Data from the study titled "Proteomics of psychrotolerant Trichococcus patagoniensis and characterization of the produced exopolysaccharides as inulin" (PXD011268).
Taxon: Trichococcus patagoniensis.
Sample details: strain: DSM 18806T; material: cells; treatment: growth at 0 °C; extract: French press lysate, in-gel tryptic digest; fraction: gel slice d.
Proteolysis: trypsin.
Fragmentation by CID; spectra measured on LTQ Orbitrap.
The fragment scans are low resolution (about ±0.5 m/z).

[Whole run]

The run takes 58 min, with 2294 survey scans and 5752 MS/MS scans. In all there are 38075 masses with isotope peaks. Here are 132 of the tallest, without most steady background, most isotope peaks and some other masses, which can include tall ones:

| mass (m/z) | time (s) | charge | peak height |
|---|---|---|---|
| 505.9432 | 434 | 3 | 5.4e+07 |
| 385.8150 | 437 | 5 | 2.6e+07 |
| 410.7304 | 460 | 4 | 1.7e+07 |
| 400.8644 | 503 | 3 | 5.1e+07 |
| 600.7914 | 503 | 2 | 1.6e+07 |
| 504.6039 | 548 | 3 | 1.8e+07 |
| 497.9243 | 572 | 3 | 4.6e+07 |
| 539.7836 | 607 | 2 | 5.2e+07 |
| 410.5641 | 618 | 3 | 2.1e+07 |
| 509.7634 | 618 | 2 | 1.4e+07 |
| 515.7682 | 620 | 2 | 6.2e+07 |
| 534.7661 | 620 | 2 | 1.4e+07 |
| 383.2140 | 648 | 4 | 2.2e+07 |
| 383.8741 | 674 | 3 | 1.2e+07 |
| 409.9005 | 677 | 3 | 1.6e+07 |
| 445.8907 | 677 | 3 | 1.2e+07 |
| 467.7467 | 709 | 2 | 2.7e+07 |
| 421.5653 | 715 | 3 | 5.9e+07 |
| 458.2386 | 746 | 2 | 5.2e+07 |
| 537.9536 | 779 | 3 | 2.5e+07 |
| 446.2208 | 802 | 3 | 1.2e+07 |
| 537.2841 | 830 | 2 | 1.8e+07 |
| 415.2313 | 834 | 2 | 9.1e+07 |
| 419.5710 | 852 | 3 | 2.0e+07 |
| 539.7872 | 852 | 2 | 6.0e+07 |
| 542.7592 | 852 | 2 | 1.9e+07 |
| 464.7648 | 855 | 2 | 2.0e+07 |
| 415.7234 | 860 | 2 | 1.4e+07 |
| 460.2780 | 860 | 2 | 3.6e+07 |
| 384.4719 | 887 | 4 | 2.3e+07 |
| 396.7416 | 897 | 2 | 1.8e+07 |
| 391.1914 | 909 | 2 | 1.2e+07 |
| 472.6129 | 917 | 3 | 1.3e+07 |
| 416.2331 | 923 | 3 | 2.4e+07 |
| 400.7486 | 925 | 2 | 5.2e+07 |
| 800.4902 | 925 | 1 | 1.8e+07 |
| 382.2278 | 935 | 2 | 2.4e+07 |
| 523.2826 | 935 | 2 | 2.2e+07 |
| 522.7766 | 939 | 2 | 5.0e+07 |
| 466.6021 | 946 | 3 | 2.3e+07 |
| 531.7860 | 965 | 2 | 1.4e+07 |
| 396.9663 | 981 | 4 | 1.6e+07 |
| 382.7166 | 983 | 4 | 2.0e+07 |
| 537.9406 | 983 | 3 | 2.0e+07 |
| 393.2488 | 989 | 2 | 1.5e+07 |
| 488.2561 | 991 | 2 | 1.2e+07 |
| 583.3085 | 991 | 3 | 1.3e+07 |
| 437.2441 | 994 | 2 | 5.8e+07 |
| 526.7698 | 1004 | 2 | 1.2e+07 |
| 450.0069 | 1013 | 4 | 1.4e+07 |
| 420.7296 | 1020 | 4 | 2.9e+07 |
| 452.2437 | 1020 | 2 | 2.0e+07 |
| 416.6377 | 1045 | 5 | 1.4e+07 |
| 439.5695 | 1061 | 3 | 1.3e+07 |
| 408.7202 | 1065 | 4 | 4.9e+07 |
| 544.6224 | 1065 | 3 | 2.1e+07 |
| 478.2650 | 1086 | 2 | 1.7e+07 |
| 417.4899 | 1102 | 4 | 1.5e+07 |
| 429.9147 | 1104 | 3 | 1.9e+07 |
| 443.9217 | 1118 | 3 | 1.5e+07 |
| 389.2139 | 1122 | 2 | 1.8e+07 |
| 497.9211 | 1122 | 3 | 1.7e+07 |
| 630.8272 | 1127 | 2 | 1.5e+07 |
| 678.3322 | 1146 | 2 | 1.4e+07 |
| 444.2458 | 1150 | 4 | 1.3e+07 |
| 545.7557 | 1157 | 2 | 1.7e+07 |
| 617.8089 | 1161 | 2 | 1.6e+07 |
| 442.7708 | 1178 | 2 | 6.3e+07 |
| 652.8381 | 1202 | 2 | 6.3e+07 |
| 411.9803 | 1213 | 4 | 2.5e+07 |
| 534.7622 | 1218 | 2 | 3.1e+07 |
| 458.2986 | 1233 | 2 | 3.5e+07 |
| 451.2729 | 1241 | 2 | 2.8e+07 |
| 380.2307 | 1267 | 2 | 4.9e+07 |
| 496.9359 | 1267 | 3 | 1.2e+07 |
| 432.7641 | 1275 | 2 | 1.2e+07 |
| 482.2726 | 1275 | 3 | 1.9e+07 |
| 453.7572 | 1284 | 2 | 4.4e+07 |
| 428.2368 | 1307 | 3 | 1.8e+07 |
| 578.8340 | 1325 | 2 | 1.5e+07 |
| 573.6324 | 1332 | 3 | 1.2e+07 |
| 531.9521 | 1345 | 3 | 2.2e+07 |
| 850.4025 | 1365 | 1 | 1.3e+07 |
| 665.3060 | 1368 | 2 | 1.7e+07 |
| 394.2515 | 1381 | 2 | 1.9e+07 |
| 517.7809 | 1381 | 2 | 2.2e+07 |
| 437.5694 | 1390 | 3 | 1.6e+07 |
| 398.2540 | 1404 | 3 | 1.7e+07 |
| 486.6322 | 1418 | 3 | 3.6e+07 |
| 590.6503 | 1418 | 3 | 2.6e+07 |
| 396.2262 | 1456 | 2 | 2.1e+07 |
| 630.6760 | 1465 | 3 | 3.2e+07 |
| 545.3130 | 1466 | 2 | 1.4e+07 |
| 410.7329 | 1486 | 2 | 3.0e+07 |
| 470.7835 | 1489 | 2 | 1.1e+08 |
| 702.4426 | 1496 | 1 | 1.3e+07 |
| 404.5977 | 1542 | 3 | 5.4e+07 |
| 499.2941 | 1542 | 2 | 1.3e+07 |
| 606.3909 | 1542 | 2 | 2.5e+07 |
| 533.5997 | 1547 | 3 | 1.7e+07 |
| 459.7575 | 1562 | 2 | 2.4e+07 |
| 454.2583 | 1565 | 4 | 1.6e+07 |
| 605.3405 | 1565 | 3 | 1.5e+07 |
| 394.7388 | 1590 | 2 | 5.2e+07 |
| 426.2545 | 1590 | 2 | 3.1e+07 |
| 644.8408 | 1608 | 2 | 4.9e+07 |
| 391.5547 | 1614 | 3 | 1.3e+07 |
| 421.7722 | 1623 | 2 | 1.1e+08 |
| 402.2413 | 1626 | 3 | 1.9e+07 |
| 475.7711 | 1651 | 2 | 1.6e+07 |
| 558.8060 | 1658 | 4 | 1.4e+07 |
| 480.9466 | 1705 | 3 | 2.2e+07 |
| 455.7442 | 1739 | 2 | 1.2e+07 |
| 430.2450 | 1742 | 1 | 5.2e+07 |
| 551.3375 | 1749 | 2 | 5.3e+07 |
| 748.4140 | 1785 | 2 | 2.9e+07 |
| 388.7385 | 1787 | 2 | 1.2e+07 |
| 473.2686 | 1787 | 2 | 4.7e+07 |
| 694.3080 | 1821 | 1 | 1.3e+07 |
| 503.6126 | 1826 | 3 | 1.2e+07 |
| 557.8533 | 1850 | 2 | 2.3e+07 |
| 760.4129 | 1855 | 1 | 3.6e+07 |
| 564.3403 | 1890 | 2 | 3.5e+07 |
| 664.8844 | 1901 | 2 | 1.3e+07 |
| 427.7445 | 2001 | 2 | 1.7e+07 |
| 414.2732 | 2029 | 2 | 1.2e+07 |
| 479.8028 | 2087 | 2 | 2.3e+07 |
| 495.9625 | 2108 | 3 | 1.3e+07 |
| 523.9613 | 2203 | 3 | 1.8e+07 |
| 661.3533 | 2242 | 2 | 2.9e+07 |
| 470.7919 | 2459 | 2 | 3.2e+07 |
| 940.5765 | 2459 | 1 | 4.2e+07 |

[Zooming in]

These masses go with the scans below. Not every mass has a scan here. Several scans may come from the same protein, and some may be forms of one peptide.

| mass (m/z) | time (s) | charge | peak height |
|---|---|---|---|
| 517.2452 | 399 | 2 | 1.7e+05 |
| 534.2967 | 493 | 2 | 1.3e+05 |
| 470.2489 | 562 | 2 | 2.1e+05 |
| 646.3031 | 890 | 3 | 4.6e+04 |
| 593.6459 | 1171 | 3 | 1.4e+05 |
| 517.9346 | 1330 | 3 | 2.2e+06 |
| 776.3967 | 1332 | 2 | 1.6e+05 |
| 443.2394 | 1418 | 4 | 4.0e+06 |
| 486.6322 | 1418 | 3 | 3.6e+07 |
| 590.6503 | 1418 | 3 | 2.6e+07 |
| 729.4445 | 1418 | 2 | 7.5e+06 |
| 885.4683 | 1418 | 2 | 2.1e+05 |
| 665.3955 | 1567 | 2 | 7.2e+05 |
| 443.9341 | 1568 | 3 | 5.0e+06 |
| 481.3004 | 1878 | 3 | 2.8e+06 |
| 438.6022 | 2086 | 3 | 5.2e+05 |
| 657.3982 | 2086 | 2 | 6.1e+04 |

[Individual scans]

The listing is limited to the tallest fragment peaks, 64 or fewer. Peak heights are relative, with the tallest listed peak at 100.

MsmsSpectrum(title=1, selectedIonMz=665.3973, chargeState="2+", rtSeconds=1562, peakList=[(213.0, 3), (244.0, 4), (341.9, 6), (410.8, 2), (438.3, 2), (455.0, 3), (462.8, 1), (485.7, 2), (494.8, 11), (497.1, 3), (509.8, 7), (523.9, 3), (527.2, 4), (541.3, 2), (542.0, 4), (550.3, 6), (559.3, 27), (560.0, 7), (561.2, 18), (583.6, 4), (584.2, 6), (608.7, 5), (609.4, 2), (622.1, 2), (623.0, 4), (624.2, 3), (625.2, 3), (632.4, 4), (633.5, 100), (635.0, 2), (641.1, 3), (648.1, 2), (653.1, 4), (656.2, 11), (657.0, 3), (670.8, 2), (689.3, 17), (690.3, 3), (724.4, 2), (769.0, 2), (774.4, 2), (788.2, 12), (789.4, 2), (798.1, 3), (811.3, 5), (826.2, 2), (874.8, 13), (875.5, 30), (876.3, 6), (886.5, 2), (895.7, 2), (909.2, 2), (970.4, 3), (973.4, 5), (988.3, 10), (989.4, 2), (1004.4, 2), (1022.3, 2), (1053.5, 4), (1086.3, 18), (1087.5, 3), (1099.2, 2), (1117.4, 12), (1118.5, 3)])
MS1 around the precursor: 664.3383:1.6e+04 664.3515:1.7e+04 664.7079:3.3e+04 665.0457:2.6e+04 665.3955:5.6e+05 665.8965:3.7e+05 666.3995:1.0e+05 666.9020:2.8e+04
Top candidate: LVELSVKGM[Oxidation]LPK [firm]
Fragment assignments: 875.5: y8; 559.3: y10++; 1086.3: b10; 561.2: y5; 689.3: y6; 1117.4: y10; 788.2: y7; 494.8: y9++; 656.2: p-H2O++; 988.3: y9; 876.3: y8 iso1; 341.9: b3; 973.4: b9; 608.7: y11++; 623.0: b6-H2O; 542.0: b5; 244.0: y2; 641.1: b6; 213.0: b2; 455.0: b4; 1118.5: y10 iso1; 1087.5: b10 iso1; 690.3: y6 iso1; 970.4: y9-H2O; 989.4: y9 iso1

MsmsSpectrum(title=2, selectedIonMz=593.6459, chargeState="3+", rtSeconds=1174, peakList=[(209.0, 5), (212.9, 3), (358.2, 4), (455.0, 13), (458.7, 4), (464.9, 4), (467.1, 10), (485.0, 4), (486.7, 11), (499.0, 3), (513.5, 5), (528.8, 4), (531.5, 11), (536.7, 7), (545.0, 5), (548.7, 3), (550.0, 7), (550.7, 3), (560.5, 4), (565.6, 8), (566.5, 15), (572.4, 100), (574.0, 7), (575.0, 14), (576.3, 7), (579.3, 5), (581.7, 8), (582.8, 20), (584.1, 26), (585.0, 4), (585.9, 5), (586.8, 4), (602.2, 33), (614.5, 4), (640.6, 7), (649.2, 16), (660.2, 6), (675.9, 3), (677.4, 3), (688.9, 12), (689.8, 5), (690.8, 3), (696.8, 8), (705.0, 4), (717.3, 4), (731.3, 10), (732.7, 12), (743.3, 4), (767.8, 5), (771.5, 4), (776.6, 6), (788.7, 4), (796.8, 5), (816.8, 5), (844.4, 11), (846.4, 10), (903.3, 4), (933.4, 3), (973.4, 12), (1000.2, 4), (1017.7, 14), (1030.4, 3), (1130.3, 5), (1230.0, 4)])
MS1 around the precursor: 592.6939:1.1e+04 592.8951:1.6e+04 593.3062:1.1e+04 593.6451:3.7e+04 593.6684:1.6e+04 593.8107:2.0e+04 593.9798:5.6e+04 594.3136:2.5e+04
Top candidate: ARGVEFGEGNIVKQM[Oxidation]K [firm]
Fragment assignments: 649.2: y5; 531.5: y9++; 467.1: y8++; 846.4: b8; 565.6: b11++; 660.2: b6; 776.6: y14++; 816.8: b15++; 1130.3: b11; 743.3: b14++; 717.3: b7; 903.3: b9; 933.4: y8

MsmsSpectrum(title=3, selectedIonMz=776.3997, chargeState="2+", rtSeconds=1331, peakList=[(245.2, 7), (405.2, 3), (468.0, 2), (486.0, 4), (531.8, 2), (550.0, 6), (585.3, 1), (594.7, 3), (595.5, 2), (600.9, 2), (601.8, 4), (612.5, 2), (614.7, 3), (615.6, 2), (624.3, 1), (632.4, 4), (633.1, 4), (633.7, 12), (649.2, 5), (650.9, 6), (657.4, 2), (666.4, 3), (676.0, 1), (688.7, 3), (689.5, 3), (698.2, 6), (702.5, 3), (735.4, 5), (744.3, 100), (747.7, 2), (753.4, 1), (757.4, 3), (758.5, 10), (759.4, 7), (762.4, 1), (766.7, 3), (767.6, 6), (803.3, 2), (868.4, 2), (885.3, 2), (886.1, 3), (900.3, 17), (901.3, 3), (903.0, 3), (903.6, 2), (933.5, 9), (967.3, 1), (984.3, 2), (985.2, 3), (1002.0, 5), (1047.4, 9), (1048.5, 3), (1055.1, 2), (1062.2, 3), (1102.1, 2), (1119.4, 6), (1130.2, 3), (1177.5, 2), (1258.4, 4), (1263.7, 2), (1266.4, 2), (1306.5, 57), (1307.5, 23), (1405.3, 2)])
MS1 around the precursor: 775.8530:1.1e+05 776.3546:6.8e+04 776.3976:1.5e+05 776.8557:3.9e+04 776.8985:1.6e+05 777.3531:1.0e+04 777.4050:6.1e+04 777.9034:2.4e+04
Top candidate: GVEFGEGNIVKQM[Oxidation]K [firm]
Fragment assignments: 744.3: y6-H2O; 633.7: y11++; 933.5: y8; 550.0: y4; 698.2: y12++; 1119.4: y10; 649.2: y5; 1258.4: b12; 1130.2: b11; 985.2: b10-NH3; 886.1: b9-NH3; 1405.3: b13; 1266.4: y11

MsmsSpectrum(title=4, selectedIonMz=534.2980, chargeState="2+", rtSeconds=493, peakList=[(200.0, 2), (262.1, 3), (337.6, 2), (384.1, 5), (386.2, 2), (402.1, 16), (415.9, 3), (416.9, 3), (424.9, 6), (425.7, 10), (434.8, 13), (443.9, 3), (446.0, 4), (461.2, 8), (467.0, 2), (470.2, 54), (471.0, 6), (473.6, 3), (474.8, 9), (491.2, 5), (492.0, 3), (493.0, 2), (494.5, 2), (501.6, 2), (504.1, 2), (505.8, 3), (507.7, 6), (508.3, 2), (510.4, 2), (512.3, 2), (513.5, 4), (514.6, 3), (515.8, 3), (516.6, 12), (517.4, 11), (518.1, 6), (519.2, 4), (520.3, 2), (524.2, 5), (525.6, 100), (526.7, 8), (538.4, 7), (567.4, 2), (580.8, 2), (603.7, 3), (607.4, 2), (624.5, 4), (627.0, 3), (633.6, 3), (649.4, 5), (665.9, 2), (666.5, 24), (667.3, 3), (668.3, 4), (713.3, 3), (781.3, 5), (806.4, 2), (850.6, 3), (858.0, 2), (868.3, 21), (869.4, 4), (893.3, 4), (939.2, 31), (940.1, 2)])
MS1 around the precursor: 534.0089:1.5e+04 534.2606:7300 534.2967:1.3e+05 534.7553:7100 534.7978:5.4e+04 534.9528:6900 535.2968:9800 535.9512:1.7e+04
Top candidate: KASDKIYSR [firm]
Fragment assignments: 525.6: p-H2O++; 470.2: y8++; 939.2: y8; 666.5: y5; 868.3: y7; 402.1: b4; 434.8: y7++; 425.7: y7-H2O++; 649.4: y5-NH3; 384.1: b4-H2O; 781.3: y6; 869.4: y7 iso1; 893.3: b8; 667.3: y5 iso1; 262.1: y2; 512.3: b5-H2O; 200.0: b2; 940.1: y8 iso1; 806.4: b7

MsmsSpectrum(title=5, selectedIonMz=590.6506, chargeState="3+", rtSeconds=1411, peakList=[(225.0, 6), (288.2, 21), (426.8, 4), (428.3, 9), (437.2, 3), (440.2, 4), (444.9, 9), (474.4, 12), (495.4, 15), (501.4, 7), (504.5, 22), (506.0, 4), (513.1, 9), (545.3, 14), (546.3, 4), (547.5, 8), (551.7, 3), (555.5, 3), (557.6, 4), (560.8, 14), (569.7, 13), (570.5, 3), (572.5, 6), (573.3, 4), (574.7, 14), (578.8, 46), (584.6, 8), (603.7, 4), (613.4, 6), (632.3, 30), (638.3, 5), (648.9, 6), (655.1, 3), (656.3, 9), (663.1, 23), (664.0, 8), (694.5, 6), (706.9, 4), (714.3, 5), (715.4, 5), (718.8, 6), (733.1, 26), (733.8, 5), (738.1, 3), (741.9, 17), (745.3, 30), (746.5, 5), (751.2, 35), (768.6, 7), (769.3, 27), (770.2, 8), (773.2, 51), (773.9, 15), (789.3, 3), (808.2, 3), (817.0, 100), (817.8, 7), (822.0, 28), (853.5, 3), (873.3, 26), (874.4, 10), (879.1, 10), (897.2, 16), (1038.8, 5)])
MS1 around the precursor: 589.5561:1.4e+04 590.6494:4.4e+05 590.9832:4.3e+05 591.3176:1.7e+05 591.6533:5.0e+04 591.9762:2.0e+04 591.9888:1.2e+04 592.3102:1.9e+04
Top candidate: HSGYPGGLKQISAGELR [firm]
Fragment assignments: 817.0: y16++; 773.2: y15++; 751.2: b8-H2O; 745.3: y7; 632.3: y6; 769.3: b8; 873.3: y8; 733.1: b15-H2O++; 663.1: y13++; 288.2: y2; 741.9: b15++; 545.3: y5; 560.8: b11-H2O++; 569.7: b11++; 474.4: y4; 874.4: y8 iso1; 513.1: b10++; 444.9: b4; 428.3: y8-H2O++; 656.3: b7; 584.6: p-H2O+++; 770.2: b8 iso1; 501.4: y9++; 648.9: b13++; 613.4: b12++; 225.0: b2; 638.3: b7-H2O; 546.3: y5 iso1; 437.2: y8++

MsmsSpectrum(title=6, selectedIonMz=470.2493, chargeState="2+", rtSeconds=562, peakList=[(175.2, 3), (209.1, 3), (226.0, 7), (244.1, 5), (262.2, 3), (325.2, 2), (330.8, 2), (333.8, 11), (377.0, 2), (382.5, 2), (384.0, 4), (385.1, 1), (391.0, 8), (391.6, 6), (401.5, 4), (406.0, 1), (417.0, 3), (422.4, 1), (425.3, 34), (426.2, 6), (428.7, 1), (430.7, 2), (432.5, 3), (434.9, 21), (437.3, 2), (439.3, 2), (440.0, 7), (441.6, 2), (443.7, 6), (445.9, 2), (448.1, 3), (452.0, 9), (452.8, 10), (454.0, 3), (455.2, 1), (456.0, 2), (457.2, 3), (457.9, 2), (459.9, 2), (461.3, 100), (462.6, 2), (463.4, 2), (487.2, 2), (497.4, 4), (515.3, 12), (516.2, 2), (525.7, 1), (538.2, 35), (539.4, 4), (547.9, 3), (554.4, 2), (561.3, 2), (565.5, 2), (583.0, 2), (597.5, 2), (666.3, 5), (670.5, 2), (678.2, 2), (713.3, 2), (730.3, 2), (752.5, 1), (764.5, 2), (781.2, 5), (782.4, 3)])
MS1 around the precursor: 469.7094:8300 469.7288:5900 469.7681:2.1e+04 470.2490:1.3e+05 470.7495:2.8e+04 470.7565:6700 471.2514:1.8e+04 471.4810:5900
Against scan 4, this peptide measures about 128.10 Da lighter. The peaks in common include scan 4's y2, y5 and y7++.
Top candidate: ASDKIYSR [firm]
Fragment assignments: 461.3: p-H2O++; 538.2: y4; 425.3: y3; 434.9: y7++; 515.3: b5; 333.8: y5++; 391.0: y6++; 426.2: y3 iso1; 666.3: y5; 244.1: y2-H2O; 497.4: b5-H2O; 539.4: y4 iso1; 175.2: y1; 262.2: y2; 516.2: b5 iso1

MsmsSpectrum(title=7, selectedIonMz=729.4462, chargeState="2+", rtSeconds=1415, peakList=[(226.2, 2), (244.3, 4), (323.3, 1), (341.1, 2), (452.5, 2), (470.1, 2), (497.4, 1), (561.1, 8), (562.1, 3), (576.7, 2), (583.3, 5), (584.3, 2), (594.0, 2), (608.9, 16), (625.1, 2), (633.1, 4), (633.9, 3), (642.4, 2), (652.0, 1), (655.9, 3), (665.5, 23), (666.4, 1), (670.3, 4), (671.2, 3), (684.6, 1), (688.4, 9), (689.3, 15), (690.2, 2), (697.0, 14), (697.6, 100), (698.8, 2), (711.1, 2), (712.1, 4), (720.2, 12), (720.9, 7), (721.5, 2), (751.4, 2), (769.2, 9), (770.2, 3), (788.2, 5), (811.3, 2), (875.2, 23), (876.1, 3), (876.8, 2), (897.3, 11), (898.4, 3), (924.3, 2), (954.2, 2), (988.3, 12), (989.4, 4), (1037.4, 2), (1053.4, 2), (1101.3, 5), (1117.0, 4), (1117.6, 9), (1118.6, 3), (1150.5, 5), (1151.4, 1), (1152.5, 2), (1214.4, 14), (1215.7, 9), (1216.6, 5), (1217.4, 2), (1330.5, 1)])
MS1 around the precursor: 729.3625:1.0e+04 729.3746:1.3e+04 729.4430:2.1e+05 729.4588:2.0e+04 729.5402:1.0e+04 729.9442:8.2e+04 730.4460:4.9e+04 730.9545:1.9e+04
Compared with scan 1, this peptide measures about 128.10 Da heavier. Shared peaks include that scan's y5, y6, y7, y8, y9, y10 and y11++. Moved by the same mass: scan 1's b3 to 470.1 (b4 here), b4 to 583.3 (b5 here), b5 to 670.3 (b6 here), b6 to 769.2 (b7 here), b9 to 1101.3 (b10 here).
Top candidate: KLVELSVKGM[Oxidation]LPK [firm]
Fragment assignments: 665.5: y12++; 875.2: y8; 608.9: y11++; 689.3: y6; 1214.4: b11; 720.2: p-H2O++; 988.3: y9; 897.3: b8; 1117.6: y10; 769.2: b7; 561.1: y5; 583.3: b5; 788.2: y7; 1101.3: b10; 989.4: y9 iso1; 670.3: b6; 562.1: y5 iso1; 876.1: y8 iso1; 898.4: b8 iso1; 1118.6: y10 iso1; 470.1: b4; 584.3: b5 iso1; 690.2: y6 iso1

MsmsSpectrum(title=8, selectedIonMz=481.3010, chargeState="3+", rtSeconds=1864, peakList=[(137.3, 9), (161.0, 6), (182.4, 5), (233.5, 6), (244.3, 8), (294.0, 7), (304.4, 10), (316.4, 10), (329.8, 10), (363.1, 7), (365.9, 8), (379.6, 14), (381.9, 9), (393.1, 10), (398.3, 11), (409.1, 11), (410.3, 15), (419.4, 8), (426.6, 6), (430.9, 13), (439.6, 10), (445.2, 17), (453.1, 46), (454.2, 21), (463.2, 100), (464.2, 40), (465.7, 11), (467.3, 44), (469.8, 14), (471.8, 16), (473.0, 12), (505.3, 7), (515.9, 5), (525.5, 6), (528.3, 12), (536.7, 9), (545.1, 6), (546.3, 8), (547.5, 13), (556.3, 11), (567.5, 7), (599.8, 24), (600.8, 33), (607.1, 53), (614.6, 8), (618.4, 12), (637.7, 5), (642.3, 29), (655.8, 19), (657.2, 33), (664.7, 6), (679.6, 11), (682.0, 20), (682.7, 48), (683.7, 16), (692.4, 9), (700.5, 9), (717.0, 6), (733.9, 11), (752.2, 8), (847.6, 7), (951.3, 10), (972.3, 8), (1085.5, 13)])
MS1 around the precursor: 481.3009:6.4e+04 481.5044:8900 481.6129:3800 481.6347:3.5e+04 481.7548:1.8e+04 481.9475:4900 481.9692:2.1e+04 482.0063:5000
Against scan 7, the neutral mass is about 16.00 Da lighter. Shifted by that mass, divided by the ion's charge: that scan's b10 to 1085.5, y5 to 545.1, y11++ to 600.8, y12++ to 657.2.
Top candidate: KLVELSVKGMLPK [good]
Fragment assignments: 600.8: y11++; 657.2: y12++; 599.8: b11++; 1085.5: b10; 528.3: y5-NH3; 244.3: y2; 545.1: y5

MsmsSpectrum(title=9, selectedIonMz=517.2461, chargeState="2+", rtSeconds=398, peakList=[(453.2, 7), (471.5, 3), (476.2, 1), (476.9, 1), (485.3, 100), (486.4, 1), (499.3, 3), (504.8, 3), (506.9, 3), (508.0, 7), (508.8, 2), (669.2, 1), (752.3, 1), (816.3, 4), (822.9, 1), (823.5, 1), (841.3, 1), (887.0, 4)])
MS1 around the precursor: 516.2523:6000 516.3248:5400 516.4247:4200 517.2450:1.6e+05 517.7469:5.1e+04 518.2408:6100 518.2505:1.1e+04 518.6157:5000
Top candidate: M[Oxidation]RTTYM[Oxidation]AK [good]
Fragment assignments: 508.0: p-H2O++; 816.3: b6

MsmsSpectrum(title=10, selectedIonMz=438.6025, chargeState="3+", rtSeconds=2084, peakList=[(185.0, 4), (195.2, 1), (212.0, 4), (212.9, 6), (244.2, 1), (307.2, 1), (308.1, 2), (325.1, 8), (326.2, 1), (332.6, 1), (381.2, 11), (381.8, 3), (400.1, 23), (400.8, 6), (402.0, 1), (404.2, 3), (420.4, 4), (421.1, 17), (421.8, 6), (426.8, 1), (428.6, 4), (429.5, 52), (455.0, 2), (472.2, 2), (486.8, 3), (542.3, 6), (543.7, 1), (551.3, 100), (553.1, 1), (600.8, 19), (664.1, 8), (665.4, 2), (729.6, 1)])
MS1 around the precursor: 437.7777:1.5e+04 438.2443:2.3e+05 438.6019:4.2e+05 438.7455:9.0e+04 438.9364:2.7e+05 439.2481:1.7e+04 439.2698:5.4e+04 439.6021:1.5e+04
Against scan 1, the neutral mass is about 15.99 Da lighter. Shared peaks include scan 1's b2. Shifted by that mass, divided by the ion's charge: that scan's y9++ to 486.8, y10++ to 551.3, y11++ to 600.8.
Top candidate: LVELSVKGMLPK [firm]
Fragment assignments: 551.3: y10++; 600.8: y11++; 421.1: y8-H2O++; 400.8: y11+++; 212.9: b2; 185.0: a2; 486.8: y9++

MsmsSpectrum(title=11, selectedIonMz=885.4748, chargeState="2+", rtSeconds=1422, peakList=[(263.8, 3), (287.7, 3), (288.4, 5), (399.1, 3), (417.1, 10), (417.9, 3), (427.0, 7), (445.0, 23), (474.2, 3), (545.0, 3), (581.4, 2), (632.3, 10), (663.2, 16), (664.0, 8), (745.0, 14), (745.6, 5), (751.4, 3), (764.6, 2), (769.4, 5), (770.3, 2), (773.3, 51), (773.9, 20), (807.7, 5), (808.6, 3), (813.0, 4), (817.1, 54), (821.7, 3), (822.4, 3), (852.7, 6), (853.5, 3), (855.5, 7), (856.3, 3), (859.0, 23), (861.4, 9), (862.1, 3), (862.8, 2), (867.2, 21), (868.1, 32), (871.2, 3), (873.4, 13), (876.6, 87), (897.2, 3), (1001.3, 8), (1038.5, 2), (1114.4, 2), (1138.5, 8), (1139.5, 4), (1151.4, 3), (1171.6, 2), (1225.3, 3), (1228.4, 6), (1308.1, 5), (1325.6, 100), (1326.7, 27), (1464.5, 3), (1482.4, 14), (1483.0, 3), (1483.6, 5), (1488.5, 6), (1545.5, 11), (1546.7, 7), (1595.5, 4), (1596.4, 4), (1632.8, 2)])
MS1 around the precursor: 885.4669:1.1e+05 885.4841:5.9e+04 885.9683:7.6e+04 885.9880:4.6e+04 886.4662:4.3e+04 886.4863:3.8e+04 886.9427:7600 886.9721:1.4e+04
The same neutral mass as scan 5, in a different charge state and at about the same time. Recurring here: scan 5's b8, y4, y5, y6, y8, y13++, y15++ and y16++.
Top candidate: HSGYPGGLKQISAGELR [firm]
Fragment assignments: 1325.6: y13; 876.6: p-H2O++; 817.1: y16++; 773.3: y15++; 1326.7: y13 iso1; 445.0: b4; 663.2: y13++; 745.0: y14++ or y7; 1482.4: b15; 873.4: y8; 1545.5: y15; 632.3: y6; 417.1: y3; 1138.5: b11; 427.0: b4-H2O; 1546.7: y15 iso1; 1228.4: y12; 769.4: b8; 1596.4: b16 iso1; 1139.5: b11 iso1; 1595.5: b16; 897.2: b9; 474.2: y4; 1464.5: b15-H2O; 399.1: y3-H2O; 545.0: y5; 1225.3: b12; 417.9: y3 iso1; 263.8: b3-H2O; 1114.4: y10; 1632.8: y16; 770.3: b8 iso1; 1171.6: y11

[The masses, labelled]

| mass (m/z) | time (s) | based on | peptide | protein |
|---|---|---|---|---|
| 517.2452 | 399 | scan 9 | M[Oxidation]RTTYM[Oxidation]AK | rplM |
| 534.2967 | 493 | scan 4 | KASDKIYSR | rplM |
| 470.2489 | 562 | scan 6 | ASDKIYSR | rplM |
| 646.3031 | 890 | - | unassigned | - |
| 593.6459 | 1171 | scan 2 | ARGVEFGEGNIVKQM[Oxidation]K | ecfT |
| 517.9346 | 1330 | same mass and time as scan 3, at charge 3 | GVEFGEGNIVKQM[Oxidation]K | ecfT |
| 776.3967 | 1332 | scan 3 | GVEFGEGNIVKQM[Oxidation]K | ecfT |
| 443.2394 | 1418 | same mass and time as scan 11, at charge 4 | HSGYPGGLKQISAGELR | rplM |
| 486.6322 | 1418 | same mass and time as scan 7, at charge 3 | KLVELSVKGM[Oxidation]LPK | rplM |
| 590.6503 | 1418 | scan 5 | HSGYPGGLKQISAGELR | rplM |
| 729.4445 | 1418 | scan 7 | KLVELSVKGM[Oxidation]LPK | rplM |
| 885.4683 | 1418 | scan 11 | HSGYPGGLKQISAGELR | rplM |
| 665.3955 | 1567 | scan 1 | LVELSVKGM[Oxidation]LPK | rplM |
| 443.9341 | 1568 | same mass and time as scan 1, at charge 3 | LVELSVKGM[Oxidation]LPK | rplM |
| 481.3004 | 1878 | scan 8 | KLVELSVKGMLPK | rplM |
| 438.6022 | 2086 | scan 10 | LVELSVKGMLPK | rplM |
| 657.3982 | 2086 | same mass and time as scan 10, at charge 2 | LVELSVKGMLPK | rplM |

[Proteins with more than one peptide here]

- Scans 1, 4, 5, 6, 7, 8, 9, 10 and 11: 6 peptides of Large ribosomal subunit protein uL13 (rplM, A0A2T5IHD5). These scans cover residues 1-8, 69-94 and 100-112 of its 147 residues.
- Scans 2 and 3: 2 peptides of Energy-coupling factor transporter transmembrane protein EcfT (ecfT, A0A2T5IHJ6). These scans cover residues 184-199 of its 265 residues.